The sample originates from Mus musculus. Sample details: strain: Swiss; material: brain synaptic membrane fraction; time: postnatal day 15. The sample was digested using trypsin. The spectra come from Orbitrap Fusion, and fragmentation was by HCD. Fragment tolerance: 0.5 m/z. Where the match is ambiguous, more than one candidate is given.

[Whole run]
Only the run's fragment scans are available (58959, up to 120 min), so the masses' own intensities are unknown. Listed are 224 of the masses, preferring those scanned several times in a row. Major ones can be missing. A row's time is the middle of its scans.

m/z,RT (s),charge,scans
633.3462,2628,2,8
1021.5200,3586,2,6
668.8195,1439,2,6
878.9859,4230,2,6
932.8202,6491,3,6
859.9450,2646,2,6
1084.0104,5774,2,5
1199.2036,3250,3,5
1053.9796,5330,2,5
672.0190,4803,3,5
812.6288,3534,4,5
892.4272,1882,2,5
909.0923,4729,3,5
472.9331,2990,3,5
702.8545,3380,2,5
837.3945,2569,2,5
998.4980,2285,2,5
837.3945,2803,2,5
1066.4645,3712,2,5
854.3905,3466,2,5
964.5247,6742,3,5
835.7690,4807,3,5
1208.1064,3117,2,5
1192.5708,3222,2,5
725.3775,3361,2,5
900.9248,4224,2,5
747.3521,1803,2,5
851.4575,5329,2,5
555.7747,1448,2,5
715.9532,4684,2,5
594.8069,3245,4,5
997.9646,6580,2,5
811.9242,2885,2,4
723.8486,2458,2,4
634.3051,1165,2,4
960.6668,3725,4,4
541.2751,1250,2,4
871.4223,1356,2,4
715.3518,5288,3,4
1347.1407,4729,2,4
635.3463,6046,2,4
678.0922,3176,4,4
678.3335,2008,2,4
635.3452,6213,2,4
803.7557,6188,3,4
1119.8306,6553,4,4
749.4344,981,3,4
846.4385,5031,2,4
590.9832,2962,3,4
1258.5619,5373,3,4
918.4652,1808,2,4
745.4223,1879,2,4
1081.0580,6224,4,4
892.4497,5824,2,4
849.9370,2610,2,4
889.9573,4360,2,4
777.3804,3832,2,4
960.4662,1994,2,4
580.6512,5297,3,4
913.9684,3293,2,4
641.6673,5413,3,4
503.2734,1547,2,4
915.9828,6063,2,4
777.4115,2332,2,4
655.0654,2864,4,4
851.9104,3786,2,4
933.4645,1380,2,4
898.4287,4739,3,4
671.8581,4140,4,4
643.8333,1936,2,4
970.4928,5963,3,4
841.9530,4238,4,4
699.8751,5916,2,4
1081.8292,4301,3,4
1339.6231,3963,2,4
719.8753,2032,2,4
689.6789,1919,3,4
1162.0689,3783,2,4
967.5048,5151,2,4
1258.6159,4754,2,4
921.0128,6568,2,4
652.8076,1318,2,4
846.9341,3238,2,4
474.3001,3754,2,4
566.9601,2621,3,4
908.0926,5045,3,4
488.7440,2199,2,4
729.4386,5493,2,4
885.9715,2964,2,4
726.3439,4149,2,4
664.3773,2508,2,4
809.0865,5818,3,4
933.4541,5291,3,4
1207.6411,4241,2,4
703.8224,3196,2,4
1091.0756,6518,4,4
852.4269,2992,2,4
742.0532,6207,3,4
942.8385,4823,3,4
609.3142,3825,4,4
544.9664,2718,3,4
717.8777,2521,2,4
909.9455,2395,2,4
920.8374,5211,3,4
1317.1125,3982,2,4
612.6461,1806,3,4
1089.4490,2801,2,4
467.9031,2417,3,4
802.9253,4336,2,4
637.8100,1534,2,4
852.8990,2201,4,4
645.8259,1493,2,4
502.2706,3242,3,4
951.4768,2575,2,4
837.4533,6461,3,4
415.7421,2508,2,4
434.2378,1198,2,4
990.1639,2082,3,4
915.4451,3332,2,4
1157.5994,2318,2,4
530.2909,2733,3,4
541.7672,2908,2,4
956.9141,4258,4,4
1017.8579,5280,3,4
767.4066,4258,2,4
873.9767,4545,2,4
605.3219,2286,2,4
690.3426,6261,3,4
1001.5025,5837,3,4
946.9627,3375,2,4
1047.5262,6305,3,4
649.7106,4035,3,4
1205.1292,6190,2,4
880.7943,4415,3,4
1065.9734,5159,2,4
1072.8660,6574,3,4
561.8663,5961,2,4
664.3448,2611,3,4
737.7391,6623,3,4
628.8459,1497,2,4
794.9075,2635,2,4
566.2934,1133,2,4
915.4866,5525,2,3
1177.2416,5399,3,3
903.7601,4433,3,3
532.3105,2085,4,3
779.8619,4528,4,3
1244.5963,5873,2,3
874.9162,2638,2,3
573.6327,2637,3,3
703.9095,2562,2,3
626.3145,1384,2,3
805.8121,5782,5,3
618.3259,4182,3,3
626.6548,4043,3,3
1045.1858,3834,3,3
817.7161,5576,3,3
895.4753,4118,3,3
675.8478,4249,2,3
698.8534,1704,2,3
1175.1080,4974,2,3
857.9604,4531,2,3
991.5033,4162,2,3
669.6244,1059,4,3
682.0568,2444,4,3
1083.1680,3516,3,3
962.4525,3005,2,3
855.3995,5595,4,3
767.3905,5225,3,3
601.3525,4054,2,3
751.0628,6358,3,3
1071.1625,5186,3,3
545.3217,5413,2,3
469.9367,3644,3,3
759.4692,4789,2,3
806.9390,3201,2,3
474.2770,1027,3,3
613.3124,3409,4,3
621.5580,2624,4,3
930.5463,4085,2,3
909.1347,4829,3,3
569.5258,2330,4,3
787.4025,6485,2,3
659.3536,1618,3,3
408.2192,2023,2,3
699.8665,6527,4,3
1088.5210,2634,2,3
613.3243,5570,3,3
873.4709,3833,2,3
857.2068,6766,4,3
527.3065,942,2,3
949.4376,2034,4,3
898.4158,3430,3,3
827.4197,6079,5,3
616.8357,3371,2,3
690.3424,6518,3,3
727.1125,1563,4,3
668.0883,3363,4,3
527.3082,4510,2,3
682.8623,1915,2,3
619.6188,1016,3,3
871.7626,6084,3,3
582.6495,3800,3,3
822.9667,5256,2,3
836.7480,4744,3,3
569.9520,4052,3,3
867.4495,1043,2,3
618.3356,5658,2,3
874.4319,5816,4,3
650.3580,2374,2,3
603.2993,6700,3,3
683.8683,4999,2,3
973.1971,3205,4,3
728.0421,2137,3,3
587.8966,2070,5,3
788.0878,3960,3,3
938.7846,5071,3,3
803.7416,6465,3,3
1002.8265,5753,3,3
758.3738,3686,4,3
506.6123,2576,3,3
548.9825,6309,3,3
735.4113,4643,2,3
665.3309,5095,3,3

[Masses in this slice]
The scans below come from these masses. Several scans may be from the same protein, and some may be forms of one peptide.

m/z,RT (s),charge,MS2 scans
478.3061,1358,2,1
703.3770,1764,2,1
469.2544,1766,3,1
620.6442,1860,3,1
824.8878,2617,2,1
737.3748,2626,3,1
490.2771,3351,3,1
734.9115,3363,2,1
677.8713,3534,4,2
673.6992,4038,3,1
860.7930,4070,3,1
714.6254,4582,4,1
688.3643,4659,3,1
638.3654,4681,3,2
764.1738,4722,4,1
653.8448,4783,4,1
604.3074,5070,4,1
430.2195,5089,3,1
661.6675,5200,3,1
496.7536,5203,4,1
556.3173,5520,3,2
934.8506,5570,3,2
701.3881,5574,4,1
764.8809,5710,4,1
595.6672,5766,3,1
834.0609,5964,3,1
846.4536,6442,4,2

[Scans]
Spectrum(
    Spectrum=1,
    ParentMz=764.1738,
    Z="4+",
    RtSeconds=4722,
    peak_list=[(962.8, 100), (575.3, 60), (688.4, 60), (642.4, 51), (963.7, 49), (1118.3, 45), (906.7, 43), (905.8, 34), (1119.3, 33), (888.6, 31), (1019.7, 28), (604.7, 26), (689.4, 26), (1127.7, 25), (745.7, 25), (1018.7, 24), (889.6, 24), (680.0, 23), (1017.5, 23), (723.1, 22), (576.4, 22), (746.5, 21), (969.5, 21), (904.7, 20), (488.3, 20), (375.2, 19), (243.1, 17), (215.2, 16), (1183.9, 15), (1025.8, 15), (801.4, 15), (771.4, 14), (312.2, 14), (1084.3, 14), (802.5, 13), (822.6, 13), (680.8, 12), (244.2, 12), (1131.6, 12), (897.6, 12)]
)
Suggested sequence: ALHYKELEFQKGPTPAILESLISINNK
How sure: confident
From: Serine/threonine-protein kinase mTOR (Mtor, Q9JLN9)
Peak annotations:
y2-18 or b4^2	243.1
y3	375.2
y4	488.3
y5	575.3
y5 iso1	576.4
b16^3	604.7
b18^3	680.0
y6	688.4
y6 iso1	689.4
b12^2 or b19^3	723.1
b13^2	771.4
y7	801.4
y8	888.6
b16^2 or y24-18^3	905.8
b17^2	962.8
y9	1017.5
b20-18^2	1118.3
b9	1131.6
b21^2	1183.9

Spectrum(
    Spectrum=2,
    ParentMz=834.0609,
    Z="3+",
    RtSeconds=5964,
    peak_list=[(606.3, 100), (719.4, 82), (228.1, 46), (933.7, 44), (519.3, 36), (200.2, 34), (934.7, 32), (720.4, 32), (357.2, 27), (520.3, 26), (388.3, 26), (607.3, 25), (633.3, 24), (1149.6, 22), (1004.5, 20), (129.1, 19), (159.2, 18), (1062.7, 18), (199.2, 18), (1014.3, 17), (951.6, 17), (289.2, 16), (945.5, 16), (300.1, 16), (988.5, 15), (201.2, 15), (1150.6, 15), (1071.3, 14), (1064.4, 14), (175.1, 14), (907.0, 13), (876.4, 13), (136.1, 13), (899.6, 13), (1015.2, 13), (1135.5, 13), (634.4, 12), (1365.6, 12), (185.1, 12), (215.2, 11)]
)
Suggested sequence: NLEYLDQQMSESETLISMVNR
How sure: confident
From: Pleckstrin homology domain-containing family A member 6 (Plekha6, Q7TQG1)
Peak annotations:
imm(Y)	136.1
y1	175.1
a2	200.2
b2	228.1
y2	289.2
b3	357.2
y3	388.3
y4	519.3
y5	606.3
y5 iso1	607.3
b5	633.3
b5 iso1	634.4
y6	719.4
y6 iso1	720.4
b7	876.4
y8	933.7
b8	1004.5
y9	1062.7
b9	1135.5
y10	1149.6
y10 iso1	1150.6
y12	1365.6

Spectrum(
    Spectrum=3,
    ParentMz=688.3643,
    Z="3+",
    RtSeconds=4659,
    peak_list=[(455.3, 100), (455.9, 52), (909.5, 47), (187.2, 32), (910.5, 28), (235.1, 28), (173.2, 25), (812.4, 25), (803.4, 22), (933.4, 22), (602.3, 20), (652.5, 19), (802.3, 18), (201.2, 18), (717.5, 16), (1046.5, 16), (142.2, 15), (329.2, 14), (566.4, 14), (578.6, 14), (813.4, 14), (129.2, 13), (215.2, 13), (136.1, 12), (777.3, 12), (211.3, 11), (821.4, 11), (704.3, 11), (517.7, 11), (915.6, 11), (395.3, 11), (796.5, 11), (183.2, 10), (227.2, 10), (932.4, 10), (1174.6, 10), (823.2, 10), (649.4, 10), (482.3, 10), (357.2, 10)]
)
Suggested sequence: AYVPLESPPTVPPLPNESR
How sure: probable
From: Pleckstrin homology domain-containing family A member 6 (Plekha6, Q7TQG1)
Peak annotations:
imm(Y)	136.1
b2	235.1
y8^2	455.3
y5	602.3
y12^2	652.5
y7	812.4
y7 iso1	813.4
y8	909.5
y8 iso1	910.5

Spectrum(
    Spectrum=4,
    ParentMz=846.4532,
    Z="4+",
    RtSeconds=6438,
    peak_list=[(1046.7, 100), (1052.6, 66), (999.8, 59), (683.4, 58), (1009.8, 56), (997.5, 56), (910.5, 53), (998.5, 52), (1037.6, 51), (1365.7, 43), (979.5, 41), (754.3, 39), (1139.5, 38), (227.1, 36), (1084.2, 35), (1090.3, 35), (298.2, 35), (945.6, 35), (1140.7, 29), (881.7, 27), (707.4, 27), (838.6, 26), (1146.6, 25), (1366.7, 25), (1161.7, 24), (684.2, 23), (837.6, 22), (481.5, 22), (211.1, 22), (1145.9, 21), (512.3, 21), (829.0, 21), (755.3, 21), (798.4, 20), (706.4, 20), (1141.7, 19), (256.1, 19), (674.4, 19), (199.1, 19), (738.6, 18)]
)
Suggested sequence: GPTPAILESLISINNKLQQPEAASGVLEYAMK
How sure: probable
From: Serine/threonine-protein kinase mTOR (Mtor, Q9JLN9)
Peak annotations:
b3	256.1
y4	512.3
y13^2	683.4
y6	754.3
y6 iso1	755.3
b17^2	881.7
y8	910.5
b18^2	945.6
b10	979.5
y9	997.5
b19^2	1009.8
y11	1139.5
y11 iso1	1140.7
y21^2	1145.9
b12-18	1161.7
y13	1365.7
y13 iso1	1366.7

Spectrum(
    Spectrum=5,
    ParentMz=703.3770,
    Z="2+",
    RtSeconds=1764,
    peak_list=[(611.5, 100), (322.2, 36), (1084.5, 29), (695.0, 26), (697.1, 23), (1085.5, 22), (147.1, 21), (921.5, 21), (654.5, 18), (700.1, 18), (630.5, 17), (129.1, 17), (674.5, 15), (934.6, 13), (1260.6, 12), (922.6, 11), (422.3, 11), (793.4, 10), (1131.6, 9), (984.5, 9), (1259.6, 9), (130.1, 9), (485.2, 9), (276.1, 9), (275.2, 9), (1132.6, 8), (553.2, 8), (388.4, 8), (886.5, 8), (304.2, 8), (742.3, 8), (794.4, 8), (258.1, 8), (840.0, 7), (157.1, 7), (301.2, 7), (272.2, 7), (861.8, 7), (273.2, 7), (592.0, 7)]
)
Suggested sequence: ALHYKELEFQK
How sure: confident
From: Serine/threonine-protein kinase mTOR (Mtor, Q9JLN9)
Peak annotations:
y1-18	129.1
y1	147.1
a2	157.1
y2-17	258.1
y2	275.2
b3-18	304.2
b3	322.2
y6-18^2	388.4
y3	422.3
b4	485.2
y9^2	611.5
b10^2	630.5
b6	742.3
y6	793.4
y7	921.5
y7 iso1	922.6
b8	984.5
y8	1084.5
y8 iso1	1085.5
b9	1131.6
b9 iso1	1132.6
b10	1259.6

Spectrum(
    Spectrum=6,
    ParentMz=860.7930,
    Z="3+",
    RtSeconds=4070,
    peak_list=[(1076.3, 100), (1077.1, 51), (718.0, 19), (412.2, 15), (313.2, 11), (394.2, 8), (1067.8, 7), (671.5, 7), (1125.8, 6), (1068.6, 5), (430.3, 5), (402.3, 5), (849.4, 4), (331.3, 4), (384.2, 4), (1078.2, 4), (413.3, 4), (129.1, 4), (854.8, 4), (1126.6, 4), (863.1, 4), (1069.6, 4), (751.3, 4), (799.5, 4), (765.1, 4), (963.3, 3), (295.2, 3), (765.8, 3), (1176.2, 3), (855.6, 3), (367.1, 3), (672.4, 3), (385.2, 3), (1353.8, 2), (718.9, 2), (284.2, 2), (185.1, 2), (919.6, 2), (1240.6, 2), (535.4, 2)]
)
Suggested sequence: AGTTVPESIHSFIGDGLVKPEALNK
How sure: confident
From: Serine/threonine-protein kinase mTOR (Mtor, Q9JLN9)
Peak annotations:
b4-18	313.2
b4	331.3
a5	402.3
b5-18	412.2
b5-18 iso1	413.3
b5	430.3
y6	671.5
y6 iso1	672.4
y20^3	718.0
y7	799.5
y16^2	863.1
y17^2	919.6
y18^2	963.3
y20^2	1076.3
y21^2	1125.8
y22^2	1176.2
y12	1240.6
y13	1353.8

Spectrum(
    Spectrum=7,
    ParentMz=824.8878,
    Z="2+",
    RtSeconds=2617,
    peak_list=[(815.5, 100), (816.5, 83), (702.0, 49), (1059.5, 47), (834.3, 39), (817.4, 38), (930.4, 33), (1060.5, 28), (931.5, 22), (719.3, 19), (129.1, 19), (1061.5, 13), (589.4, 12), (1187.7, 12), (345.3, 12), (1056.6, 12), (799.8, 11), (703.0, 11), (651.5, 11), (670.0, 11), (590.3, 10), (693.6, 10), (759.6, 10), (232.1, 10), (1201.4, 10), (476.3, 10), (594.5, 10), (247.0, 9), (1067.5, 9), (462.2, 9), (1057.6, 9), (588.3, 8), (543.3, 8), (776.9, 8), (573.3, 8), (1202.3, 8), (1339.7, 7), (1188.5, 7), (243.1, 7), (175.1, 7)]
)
Suggested sequence: MDTNKEDPELMLGR
How sure: confident
From: Serine/threonine-protein kinase mTOR (Mtor, Q9JLN9)
Peak annotations:
y1	175.1
y2	232.1
b2	247.0
y3	345.3
b4	462.2
y4	476.3
b5-17	573.3
y5	589.4
b5	590.3
y10^2	594.5
y11^2	651.5
y12^2	702.0
b6	719.3
y13^2	759.6
y7	815.5
b7	834.3
y8	930.4
y9	1059.5
b9	1060.5
b9 iso1	1061.5
y10	1187.7
y10 iso1	1188.5

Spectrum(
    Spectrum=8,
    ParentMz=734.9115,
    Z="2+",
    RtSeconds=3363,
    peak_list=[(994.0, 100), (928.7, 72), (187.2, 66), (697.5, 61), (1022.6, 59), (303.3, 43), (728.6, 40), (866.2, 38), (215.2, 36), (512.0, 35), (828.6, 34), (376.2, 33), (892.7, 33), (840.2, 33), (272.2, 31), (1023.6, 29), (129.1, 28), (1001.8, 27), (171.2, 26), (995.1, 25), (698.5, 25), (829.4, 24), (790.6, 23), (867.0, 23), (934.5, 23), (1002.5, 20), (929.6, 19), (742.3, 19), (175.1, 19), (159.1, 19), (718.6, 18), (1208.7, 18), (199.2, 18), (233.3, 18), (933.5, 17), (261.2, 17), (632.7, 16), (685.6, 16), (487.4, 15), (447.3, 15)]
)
Suggested sequence: LFDAPEVPLPSRK
How sure: confident
From: Serine/threonine-protein kinase mTOR (Mtor, Q9JLN9)
Peak annotations:
y1-18	129.1
a2	233.3
b2	261.2
y2	303.3
b3	376.2
b4	447.3
y4	487.4
y9^2	512.0
y6	697.5
y6 iso1	698.5
y9	1022.6
y9 iso1	1023.6
y11	1208.7

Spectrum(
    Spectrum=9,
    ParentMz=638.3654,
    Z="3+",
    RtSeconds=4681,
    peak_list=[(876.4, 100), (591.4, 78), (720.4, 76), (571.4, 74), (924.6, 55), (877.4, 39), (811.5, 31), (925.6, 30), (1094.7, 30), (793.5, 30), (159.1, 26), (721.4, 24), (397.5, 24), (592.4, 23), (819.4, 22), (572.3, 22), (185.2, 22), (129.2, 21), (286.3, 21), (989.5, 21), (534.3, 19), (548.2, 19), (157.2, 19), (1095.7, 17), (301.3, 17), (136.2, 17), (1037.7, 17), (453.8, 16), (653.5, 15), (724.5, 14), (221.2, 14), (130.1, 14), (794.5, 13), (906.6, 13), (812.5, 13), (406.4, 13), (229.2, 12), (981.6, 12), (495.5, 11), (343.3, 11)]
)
Suggested sequence: KGGILAIASLIGVEGGNSTR
How sure: probable
From: Serine/threonine-protein kinase mTOR (Mtor, Q9JLN9)
Peak annotations:
y1-18	157.2
b9^2	406.4
b10-18^2	453.8
y10^2	495.5
y5	534.3
b12^2	548.2
y6	591.4
y6 iso1	592.4
b7	653.5
y7	720.4
y7 iso1	721.4
b8	724.5
b9-18	793.5
b9	811.5
b9 iso1	812.5
y8	819.4
y9	876.4
y9 iso1	877.4
b10-18	906.6
b10	924.6
b10 iso1	925.6
y10	989.5
b11	1037.7
b12	1094.7
b12 iso1	1095.7

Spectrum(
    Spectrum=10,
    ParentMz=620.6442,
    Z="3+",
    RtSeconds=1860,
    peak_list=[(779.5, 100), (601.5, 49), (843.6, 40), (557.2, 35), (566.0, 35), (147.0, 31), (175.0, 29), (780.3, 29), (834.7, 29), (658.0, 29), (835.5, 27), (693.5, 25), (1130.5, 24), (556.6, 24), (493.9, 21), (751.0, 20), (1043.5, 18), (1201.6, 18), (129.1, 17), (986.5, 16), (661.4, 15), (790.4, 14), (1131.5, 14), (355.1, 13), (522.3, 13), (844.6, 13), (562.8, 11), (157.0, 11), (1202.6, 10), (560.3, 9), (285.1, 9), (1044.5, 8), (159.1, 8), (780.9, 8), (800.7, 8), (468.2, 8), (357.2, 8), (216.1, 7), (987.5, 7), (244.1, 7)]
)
Suggested sequence: SSQGDALASGPVETGPMKK
How sure: confident
From: Serine/threonine-protein kinase mTOR (Mtor, Q9JLN9)
Peak annotations:
y1-18	129.1
y1	147.0
b2-18	157.0
b2	175.0
b3-18	285.1
y9^2	493.9
y10^2	522.3
y5	560.3
y17^3	562.8
y11^2	566.0
y12^2	601.5
y13^2	658.0
y6	661.4
y14^2	693.5
y15^2	751.0
y16^2	779.5
y7	790.4
y17^2	843.6
y9	986.5
y9 iso1	987.5
y10	1043.5
y10 iso1	1044.5
y11	1130.5
y11 iso1	1131.5
y12	1201.6
y12 iso1	1202.6

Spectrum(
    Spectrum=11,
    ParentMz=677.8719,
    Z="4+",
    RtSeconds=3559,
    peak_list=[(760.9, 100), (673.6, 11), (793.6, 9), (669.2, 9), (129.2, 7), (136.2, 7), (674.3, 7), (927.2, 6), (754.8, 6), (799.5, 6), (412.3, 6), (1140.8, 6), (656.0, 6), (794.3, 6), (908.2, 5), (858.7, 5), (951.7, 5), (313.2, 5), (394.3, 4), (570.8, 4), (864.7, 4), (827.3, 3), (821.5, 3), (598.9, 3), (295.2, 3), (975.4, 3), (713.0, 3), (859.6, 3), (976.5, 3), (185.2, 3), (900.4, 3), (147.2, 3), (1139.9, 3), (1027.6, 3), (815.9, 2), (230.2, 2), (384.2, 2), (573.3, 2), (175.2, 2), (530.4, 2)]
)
Relative to scan 6, the neutral mass is about 128.10 Da heavier. Shifted by that mass, divided by the ion's charge: that scan's y6 to 799.5 (y7 here), y20^2 to 1139.9 (y21^2 here), y20^3 to 760.9 (y21^3 here).
Suggested sequence: AGTTVPESIHSFIGDGLVKPEALNKK
How sure: confident
From: Serine/threonine-protein kinase mTOR (Mtor, Q9JLN9)
Peak annotations:
y5	573.3
y11^2	598.9
precursor-18^4	673.6
y21^3	760.9
y22^3	793.6
y7	799.5
y16^2	858.7
b10-18	975.4
y21^2	1139.9

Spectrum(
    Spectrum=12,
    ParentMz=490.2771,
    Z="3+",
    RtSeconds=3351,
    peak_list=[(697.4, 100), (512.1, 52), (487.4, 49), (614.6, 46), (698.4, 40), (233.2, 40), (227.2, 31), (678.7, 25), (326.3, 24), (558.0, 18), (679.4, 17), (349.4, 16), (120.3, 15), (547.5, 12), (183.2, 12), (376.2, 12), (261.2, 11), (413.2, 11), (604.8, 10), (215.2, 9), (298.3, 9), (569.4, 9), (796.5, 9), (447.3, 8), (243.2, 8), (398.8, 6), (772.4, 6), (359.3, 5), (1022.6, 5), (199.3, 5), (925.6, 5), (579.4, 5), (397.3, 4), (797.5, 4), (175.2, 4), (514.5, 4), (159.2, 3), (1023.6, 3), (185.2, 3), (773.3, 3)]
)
Same neutral mass as scan 8, at another charge and at about the same time. Shared peaks include that scan's b2, b3, b4, y4, y6, y9 and y9^2.
Suggested sequence: LFDAPEVPLPSRK
How sure: confident
From: Serine/threonine-protein kinase mTOR (Mtor, Q9JLN9)
Peak annotations:
imm(F)	120.3
a2	233.2
b2-18	243.2
b2	261.2
y6^2	349.4
b3	376.2
y7^2	398.8
b4	447.3
y4	487.4
y9^2	512.1
y10^2	547.5
y11^2	604.8
y12^2	678.7
y6-18	679.4
y6	697.4
y6 iso1	698.4
b7	772.4
b7 iso1	773.3
y7	796.5
y7 iso1	797.5
y8	925.6
y9	1022.6
y9 iso1	1023.6

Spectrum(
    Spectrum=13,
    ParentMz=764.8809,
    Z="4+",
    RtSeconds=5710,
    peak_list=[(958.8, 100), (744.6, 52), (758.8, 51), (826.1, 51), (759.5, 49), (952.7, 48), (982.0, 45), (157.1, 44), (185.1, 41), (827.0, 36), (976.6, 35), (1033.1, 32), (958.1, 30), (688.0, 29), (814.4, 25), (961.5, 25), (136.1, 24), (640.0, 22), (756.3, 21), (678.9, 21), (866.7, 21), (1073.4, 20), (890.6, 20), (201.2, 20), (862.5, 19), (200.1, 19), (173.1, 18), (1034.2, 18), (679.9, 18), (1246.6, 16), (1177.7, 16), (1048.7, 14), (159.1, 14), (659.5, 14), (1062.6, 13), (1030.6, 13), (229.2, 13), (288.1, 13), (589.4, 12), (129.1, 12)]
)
Suggested sequence: LAAFRPSAFTDTQYLQDTMNHVLSCVK
How sure: probable
From: Serine/threonine-protein kinase mTOR (Mtor, Q9JLN9)
Peak annotations:
y1-18	129.1
imm(Y)	136.1
a2	157.1
b2	185.1
y2-17	229.2
b11^2	589.4
b12^2	640.0
y12^2	688.0
y13^2	744.6
b8	814.4
y14^2	826.1
b9	961.5
y26^3	982.0
y9	1030.6
y18^2	1048.7
b10	1062.6
b11	1177.7
y11	1246.6

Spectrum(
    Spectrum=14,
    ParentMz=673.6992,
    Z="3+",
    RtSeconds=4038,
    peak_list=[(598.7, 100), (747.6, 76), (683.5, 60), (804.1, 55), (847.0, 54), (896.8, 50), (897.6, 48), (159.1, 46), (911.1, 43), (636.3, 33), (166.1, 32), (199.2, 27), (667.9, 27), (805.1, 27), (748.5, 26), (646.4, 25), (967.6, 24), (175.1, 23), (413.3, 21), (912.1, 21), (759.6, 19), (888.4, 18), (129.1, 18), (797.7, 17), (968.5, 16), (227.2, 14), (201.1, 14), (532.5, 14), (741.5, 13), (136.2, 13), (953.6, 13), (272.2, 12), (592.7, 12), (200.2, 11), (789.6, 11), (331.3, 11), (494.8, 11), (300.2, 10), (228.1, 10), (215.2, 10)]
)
Suggested sequence: LLWLKSPSSEVWFDRR
How sure: confident
From: Serine/threonine-protein kinase mTOR (Mtor, Q9JLN9)
Peak annotations:
imm(W)	159.1
y2^2	166.1
y1	175.1
a2	199.2
b2	227.2
y2	331.3
b3	413.3
y14^3	598.7
y15^3	636.3
precursor-18^3	667.9
y11^2	683.5
b6	741.5
y12^2	747.6
y13^2	804.1
y14^2	896.8
y15^2	953.6

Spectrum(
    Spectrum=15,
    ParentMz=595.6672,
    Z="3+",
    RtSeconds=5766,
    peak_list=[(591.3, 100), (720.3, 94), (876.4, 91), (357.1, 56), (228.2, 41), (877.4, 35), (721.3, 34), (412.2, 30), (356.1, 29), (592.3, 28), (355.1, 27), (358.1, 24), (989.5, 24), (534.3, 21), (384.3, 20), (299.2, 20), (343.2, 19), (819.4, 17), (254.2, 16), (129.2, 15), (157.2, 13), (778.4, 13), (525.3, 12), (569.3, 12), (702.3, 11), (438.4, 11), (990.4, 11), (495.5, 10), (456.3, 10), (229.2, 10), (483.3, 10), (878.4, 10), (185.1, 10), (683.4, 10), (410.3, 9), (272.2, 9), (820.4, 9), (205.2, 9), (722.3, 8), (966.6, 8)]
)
Against scan 9, this peptide measures about 128.09 Da lighter. Recurring here: that scan's y5, y6, y7, y8, y9, y10 and y10^2. Shifted by that mass: that scan's b7 to 525.3 (b6 here), b9 to 683.4 (b8 here), b12 to 966.6 (b11 here).
Suggested sequence: GGILAIASLIGVEGGNSTR
How sure: confident
From: Serine/threonine-protein kinase mTOR (Mtor, Q9JLN9)
Peak annotations:
y1-18	157.2
b3	228.2
a5	384.3
y8^2	410.3
b5	412.2
y10^2	495.5
b6	525.3
y5	534.3
y6	591.3
y6 iso1	592.3
b8	683.4
y7-18	702.3
y7	720.3
y7 iso1	721.3
y8	819.4
y8 iso1	820.4
y9	876.4
y9 iso1	877.4
b11	966.6
y10	989.5
y10 iso1	990.4

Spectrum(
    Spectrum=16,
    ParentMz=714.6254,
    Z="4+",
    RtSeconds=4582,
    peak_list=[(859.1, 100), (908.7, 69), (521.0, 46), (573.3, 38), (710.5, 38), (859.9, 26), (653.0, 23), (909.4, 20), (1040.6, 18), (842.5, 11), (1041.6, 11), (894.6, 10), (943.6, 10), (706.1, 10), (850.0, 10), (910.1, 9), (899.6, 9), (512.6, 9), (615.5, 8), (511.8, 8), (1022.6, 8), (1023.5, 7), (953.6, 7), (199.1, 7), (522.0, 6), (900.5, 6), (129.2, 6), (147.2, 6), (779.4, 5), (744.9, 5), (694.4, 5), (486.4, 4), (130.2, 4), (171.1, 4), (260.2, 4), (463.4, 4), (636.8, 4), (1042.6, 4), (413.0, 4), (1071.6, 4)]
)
Suggested sequence: DKLTGRDFSHDDTLDVPTQVELLIK
How sure: confident
From: Serine/threonine-protein kinase mTOR (Mtor, Q9JLN9)
Peak annotations:
y1-18	129.2
y1	147.2
y2	260.2
y4	486.4
y9^2	521.0
b15^3	573.3
y5	615.5
b11^2	636.8
b12^2	694.4
precursor-18^4	710.5
b13^2	744.9
y7	842.5
y15^2 or b15-18^2	850.0
b15^2	859.1
b16-18^2	899.6
b16^2	908.7
y8	943.6
y9-18	1022.6
y9	1040.6
y9 iso1	1041.6
b19^2	1071.6

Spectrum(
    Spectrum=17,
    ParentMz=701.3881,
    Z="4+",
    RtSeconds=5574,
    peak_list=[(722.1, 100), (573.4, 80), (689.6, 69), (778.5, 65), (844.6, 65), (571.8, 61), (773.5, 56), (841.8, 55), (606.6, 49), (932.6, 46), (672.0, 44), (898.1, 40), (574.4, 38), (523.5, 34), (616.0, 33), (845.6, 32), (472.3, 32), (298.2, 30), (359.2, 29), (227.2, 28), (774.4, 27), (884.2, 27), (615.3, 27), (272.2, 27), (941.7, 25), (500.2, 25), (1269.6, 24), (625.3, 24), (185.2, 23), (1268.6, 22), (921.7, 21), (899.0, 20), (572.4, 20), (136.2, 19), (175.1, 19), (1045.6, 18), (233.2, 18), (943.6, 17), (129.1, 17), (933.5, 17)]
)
Suggested sequence: GLAHQLASPGLTTLPEASDVASITLALR
How sure: probable
From: Serine/threonine-protein kinase mTOR (Mtor, Q9JLN9)
Peak annotations:
y1	175.1
y3	359.2
y4	472.3
b11^2	523.5
y5	573.4
y5 iso1	574.4
b14-18^2	672.0
y14^2	722.1
y7	773.5
y7 iso1	774.4
y15^2 or b8	778.5
y8	844.6
y8 iso1	845.6
b19-18^2	921.7
b10	932.6
b10 iso1	933.5
y9	943.6
b11	1045.6

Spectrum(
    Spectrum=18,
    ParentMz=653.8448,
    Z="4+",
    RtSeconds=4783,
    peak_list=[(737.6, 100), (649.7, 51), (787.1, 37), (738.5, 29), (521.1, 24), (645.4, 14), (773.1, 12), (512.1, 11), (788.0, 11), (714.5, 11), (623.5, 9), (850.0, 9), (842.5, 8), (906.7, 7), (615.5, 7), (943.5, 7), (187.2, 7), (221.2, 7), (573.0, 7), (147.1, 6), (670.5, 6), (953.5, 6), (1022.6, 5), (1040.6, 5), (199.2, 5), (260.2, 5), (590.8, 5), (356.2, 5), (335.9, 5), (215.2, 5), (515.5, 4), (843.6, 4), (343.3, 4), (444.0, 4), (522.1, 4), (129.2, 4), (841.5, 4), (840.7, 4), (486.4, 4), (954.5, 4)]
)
Relative to scan 16, this peptide measures about 243.12 Da lighter. The peaks in common include scan 16's y1, y2, y4, y5, y7, y8, y9 and y9^2. Shifted by that mass, divided by the ion's charge: that scan's b12^2 to 573.0 (b10^2 here), b13^2 to 623.5 (b11^2 here), b15^2 to 737.6 (b13^2 here), b16^2 to 787.1 (b14^2 here).
Suggested sequence: LTGRDFSHDDTLDVPTQVELLIK
How sure: confident
From: Serine/threonine-protein kinase mTOR (Mtor, Q9JLN9)
Peak annotations:
y1-18	129.2
y1	147.1
b2	215.2
y2	260.2
y3-17	356.2
y4	486.4
y9^2	521.1
b10^2	573.0
y5	615.5
b11^2	623.5
precursor-18^4	649.7
y6	714.5
b13^2	737.6
b14^2	787.1
y7	842.5
y7 iso1	843.6
y15^2	850.0
y8	943.5
y9-18	1022.6
y9	1040.6

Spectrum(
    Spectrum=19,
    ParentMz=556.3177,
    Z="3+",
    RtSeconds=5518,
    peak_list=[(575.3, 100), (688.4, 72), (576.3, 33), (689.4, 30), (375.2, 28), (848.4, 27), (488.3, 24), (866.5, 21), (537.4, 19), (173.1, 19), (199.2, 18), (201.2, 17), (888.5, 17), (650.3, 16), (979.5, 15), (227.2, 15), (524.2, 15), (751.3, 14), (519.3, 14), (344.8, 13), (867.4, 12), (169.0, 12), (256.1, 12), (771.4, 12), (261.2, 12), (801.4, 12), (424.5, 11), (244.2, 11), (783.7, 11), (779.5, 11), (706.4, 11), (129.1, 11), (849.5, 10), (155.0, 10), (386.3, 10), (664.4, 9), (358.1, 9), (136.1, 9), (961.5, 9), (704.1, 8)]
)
Against scan 1, this peptide measures about 1386.73 Da lighter. The peaks in common include scan 1's y3, y4, y5, y6, y7 and y8.
Suggested sequence: GPTPAILESLISINNK
How sure: confident
From: Serine/threonine-protein kinase mTOR (Mtor, Q9JLN9)
Peak annotations:
y1-18	129.1
b2	155.0
b3	256.1
y2	261.2
y6^2	344.8
y3-17	358.1
y3	375.2
y4	488.3
b6-18	519.3
b6	537.4
y5	575.3
y5 iso1	576.3
b7	650.3
y6	688.4
y6 iso1	689.4
b14^2	704.1
y13^2	706.4
b8	779.5
y7	801.4
b9-18	848.4
b9-18 iso1	849.5
b9	866.5
b9 iso1	867.4
y8	888.5
b10-18	961.5
b10	979.5

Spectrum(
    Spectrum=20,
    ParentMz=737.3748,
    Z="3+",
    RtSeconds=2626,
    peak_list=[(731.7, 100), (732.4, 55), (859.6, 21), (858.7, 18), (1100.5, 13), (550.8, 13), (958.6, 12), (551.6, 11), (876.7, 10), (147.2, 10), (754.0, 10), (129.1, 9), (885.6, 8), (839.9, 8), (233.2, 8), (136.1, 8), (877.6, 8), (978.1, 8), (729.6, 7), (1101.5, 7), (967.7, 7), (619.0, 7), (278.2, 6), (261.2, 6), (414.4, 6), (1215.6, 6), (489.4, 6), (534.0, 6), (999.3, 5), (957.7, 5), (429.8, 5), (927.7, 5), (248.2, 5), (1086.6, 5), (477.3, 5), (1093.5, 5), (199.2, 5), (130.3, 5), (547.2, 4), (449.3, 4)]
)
Suggested sequence: QLDHPLPTAHPQVTYAYMK
How sure: probable
From: Serine/threonine-protein kinase mTOR (Mtor, Q9JLN9)
Peak annotations:
y1-18	129.1
imm(Y)	136.1
y1	147.2
y2-17	261.2
y2	278.2
b4-17	477.3
y9^2	550.8
precursor-18^3	731.7
y13^2	754.0
y15^2	858.7
b16-18^2	876.7
b16^2	885.6
y16^2	927.7
y9	1100.5
y9 iso1	1101.5

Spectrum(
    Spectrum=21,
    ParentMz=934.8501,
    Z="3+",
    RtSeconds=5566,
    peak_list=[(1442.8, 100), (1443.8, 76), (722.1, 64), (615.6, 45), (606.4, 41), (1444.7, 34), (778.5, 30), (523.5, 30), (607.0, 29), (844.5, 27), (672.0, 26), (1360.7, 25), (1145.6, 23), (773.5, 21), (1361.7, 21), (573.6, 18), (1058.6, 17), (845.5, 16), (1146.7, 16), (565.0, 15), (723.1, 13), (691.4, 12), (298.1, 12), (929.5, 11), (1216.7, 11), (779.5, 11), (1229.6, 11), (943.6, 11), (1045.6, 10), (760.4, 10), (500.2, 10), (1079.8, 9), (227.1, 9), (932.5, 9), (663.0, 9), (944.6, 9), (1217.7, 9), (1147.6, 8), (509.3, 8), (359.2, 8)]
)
The same neutral mass as scan 17, in a different charge state and at about the same time. Shared peaks include that scan's b10, b11, b11^2, y3, y7, y8, y9 and y14^2.
Suggested sequence: GLAHQLASPGLTTLPEASDVASITLALR
How sure: confident
From: Serine/threonine-protein kinase mTOR (Mtor, Q9JLN9)
Peak annotations:
y3	359.2
b11^2	523.5
y11^2 or y5	573.6
b14-18^2	672.0
b7	691.4
y14^2	722.1
b8-18	760.4
y7	773.5
y15^2 or b8	778.5
y8	844.5
y8 iso1	845.5
b10	932.5
y9	943.6
b11	1045.6
y10	1058.6
y11	1145.6
y12	1216.7
y12 iso1	1217.7
b13-18	1229.6
b14	1360.7
b14 iso1	1361.7
y14	1442.8
y14 iso1	1443.8

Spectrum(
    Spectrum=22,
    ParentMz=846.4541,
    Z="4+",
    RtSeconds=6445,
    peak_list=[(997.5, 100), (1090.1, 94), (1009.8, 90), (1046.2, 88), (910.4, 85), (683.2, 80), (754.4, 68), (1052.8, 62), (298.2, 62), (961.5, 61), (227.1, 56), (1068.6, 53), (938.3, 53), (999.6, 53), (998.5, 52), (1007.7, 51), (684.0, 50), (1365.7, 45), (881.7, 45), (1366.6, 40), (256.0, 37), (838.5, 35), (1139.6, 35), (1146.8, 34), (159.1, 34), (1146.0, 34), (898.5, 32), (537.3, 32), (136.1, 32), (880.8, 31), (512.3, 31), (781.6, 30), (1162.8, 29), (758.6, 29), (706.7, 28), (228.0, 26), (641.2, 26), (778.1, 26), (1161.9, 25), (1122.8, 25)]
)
The same precursor as scan 4 and at about the same time. Shared peaks include that scan's b19^2, y4, y6, y8, y9, y11, y13 and y21^2.
Suggested sequence: GPTPAILESLISINNKLQQPEAASGVLEYAMK
How sure: probable
From: Serine/threonine-protein kinase mTOR (Mtor, Q9JLN9)
Peak annotations:
imm(Y)	136.1
b3	256.0
y4	512.3
b6	537.3
y5	641.2
y6	754.4
y21-18^3	758.6
b17^2	881.7
y8	910.4
y9	997.5
y9 iso1	998.5
b19^2	1009.8
y19^2	1046.2
y10	1068.6
b21^2	1122.8
y11	1139.6
y21^2	1146.0
y13	1365.7
y13 iso1	1366.6

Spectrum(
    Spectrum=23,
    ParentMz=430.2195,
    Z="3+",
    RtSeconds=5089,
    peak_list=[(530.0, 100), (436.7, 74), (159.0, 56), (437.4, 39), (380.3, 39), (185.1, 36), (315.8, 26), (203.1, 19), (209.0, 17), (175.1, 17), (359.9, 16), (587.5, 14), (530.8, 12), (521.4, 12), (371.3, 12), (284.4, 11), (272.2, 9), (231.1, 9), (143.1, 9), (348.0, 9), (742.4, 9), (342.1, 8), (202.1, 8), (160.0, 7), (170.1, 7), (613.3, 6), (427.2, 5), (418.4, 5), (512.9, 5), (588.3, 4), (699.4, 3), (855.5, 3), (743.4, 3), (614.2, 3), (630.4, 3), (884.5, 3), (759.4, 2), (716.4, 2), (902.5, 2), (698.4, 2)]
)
Suggested sequence: DDWLEWLRR
How sure: confident
From: Serine/threonine-protein kinase mTOR (Mtor, Q9JLN9)
Peak annotations:
imm(W)	159.0
y1	175.1
a2	203.1
b2	231.1
y4^2	315.8
y5-18^2	371.3
y5^2	380.3
y3-17	427.2
y6^2	436.7
y7^2	530.0
y8^2	587.5
y4-17	613.3
y4-17 iso1	614.2
y4	630.4
y5-17	742.4
y5-17 iso1	743.4
y5	759.4
y6-17	855.5

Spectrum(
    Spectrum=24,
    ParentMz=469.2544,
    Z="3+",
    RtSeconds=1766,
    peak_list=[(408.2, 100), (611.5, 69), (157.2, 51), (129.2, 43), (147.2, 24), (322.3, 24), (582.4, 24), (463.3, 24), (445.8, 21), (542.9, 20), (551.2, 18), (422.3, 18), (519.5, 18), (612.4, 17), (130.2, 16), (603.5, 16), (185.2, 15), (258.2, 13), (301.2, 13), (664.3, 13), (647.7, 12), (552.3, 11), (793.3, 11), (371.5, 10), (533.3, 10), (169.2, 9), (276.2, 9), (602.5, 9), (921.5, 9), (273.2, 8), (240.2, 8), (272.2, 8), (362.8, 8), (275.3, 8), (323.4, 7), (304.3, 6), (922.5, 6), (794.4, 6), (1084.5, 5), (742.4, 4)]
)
Same neutral mass as scan 5, at another charge and at about the same time. Shared peaks include that scan's b6, y1, y2, y3, y6, y7, y8 and y9^2.
Suggested sequence: ALHYKELEFQK
How sure: confident
From: Serine/threonine-protein kinase mTOR (Mtor, Q9JLN9)
Peak annotations:
y1-18	129.2
y1	147.2
a2	157.2
b2	185.2
y2-17	258.2
y2	275.3
y4^2	276.2
b3-18	304.3
b3	322.3
b6-18^2	362.8
y9^3	408.2
y3	422.3
y10^3	445.8
precursor-18^3	463.3
y4-18	533.3
y8^2	542.9
y4	551.2
y9-18^2	602.5
y9^2	611.5
y5	664.3
b6	742.4
y6	793.3
y6 iso1	794.4
y7	921.5
y7 iso1	922.5
y8	1084.5

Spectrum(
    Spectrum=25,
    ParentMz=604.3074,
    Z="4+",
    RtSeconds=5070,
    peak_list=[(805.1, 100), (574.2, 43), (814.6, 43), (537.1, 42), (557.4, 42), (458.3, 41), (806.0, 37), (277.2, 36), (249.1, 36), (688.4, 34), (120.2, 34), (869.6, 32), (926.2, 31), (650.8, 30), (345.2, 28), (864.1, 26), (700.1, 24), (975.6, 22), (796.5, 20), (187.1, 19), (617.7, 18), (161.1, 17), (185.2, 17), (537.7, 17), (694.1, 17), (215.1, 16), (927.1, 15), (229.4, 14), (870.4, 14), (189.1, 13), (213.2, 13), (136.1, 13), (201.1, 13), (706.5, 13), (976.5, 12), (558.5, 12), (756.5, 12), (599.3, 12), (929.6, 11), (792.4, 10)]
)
Suggested sequence: GMFEVLEPLHAMMERGPQTLK
How sure: probable
From: Serine/threonine-protein kinase mTOR (Mtor, Q9JLN9)
Peak annotations:
imm(F)	120.2
a2	161.1
b2	189.1
y14^3	537.1
y16^3	617.7
y17^3	650.8
y12^2	700.1
y13^2	756.5
y14^2	805.1
y15^2	869.6
y16^2	926.2
y17^2	975.6

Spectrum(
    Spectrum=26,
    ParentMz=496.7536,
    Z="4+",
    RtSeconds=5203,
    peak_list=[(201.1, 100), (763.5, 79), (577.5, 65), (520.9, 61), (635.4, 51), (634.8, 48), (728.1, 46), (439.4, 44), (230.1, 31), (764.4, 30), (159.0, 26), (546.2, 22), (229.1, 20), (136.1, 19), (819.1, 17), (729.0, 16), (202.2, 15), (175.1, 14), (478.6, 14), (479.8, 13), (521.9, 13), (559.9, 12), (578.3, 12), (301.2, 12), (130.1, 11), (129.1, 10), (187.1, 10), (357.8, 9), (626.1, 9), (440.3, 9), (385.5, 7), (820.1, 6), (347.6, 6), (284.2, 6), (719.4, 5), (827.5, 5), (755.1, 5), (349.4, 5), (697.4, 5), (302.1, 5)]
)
Suggested sequence: DLTQAWDLYYHVFRR via the M+1 peak
How sure: confident
From: Serine/threonine-protein kinase mTOR (Mtor, Q9JLN9)
Peak annotations:
imm(Y)	136.1
imm(W)	159.0
y1	175.1
a2	201.1
b2	229.1
y7^3	347.6
y5^2	357.8
y8^3	385.5
y6^2	439.4
y7^2	520.9
y4 or y8^2	577.5
y9^2	634.8
y10^2	728.1
y11^2	763.5

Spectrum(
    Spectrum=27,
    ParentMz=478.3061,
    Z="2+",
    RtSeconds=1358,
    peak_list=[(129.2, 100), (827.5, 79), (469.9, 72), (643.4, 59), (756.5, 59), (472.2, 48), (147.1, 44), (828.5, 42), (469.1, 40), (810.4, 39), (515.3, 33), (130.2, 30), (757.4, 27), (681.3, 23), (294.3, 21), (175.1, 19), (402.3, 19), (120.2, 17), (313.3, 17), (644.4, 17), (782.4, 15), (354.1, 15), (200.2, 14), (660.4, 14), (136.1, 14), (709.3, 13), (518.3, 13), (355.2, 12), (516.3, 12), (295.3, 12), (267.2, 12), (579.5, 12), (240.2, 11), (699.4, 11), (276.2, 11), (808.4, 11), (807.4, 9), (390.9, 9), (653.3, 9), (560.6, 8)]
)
Suggested sequence: KAIQIINR
How sure: confident
From: Serine/threonine-protein kinase mTOR (Mtor, Q9JLN9)
Peak annotations:
y1	175.1
b2	200.2
b3	313.3
y3	402.3
precursor-18^2	469.1
y4	515.3
y4 iso1	516.3
y5	643.4
y5 iso1	644.4
y6	756.5
y6 iso1	757.4
y7	827.5
y7 iso1	828.5

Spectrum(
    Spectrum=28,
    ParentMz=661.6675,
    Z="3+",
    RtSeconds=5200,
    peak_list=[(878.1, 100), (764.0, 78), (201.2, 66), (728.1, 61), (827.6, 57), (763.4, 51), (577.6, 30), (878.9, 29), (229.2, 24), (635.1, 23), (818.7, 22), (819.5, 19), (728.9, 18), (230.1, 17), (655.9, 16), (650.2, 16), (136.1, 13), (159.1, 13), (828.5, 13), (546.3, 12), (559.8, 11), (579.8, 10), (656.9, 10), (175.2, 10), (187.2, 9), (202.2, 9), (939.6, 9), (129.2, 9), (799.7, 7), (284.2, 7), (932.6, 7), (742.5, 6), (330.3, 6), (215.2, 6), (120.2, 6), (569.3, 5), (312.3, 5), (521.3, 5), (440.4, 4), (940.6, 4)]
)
Suggested sequence: DLTQAWDLYYHVFRR
How sure: confident
From: Serine/threonine-protein kinase mTOR (Mtor, Q9JLN9)
Peak annotations:
imm(F)	120.2
imm(Y)	136.1
imm(W)	159.1
y1	175.2
a2	201.2
b2	229.2
b3-18	312.3
b3	330.3
b4-18	440.4
y7^2	521.3
y8^2 or y4	577.6
y9^2	635.1
precursor-18^3	655.9
y10^2	728.1
y11^2	763.4
y12^2	827.6
y13^2	878.1

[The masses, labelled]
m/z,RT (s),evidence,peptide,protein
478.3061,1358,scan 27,KAIQIINR,Mtor
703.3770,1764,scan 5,ALHYKELEFQK,Mtor
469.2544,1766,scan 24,ALHYKELEFQK,Mtor
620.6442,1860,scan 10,SSQGDALASGPVETGPMKK,Mtor
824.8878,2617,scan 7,MDTNKEDPELMLGR,Mtor
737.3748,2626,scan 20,QLDHPLPTAHPQVTYAYMK,Mtor
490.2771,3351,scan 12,LFDAPEVPLPSRK,Mtor
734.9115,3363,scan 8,LFDAPEVPLPSRK,Mtor
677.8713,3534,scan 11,AGTTVPESIHSFIGDGLVKPEALNKK,Mtor
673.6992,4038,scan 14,LLWLKSPSSEVWFDRR,Mtor
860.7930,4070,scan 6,AGTTVPESIHSFIGDGLVKPEALNK,Mtor
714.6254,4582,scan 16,DKLTGRDFSHDDTLDVPTQVELLIK,Mtor
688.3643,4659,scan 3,AYVPLESPPTVPPLPNESR,Plekha6
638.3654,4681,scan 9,KGGILAIASLIGVEGGNSTR,Mtor
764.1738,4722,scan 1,ALHYKELEFQKGPTPAILESLISINNK,Mtor
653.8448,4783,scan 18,LTGRDFSHDDTLDVPTQVELLIK,Mtor
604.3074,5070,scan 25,GMFEVLEPLHAMMERGPQTLK,Mtor
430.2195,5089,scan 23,DDWLEWLRR,Mtor
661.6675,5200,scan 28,DLTQAWDLYYHVFRR,Mtor
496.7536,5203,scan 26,DLTQAWDLYYHVFRR via the M+1 peak,Mtor
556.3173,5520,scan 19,GPTPAILESLISINNK,Mtor
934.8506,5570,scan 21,GLAHQLASPGLTTLPEASDVASITLALR,Mtor
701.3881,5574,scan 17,GLAHQLASPGLTTLPEASDVASITLALR,Mtor
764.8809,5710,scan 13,LAAFRPSAFTDTQYLQDTMNHVLSCVK,Mtor
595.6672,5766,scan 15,GGILAIASLIGVEGGNSTR,Mtor
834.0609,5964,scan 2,NLEYLDQQMSESETLISMVNR,Plekha6
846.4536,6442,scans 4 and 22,GPTPAILESLISINNKLQQPEAASGVLEYAMK,Mtor

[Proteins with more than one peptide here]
- Scans 1, 4, 5, 6, 7, 8, 9, 10, 11, 12, 13, 14, 15, 16, 17, 18, 19, 20, 21, 22, 23, 24, 25, 26, 27 and 28: 21 peptides of Serine/threonine-protein kinase mTOR (Mtor, Q9JLN9). These scans cover residues 84-103, 399-425, 560-587, 1121-1133, 1239-1257, 1278-1286, 1396-1438, 1467-1480, 1684-1702, 2046-2066, 2096-2110, 2302-2317, 2471-2503 and 2506-2530 of its 2549 residues.
- Scans 2 and 3: 2 peptides of Pleckstrin homology domain-containing family A member 6 (Plekha6, Q7TQG1). These scans cover residues 548-568 and 810-828 of its 1173 residues.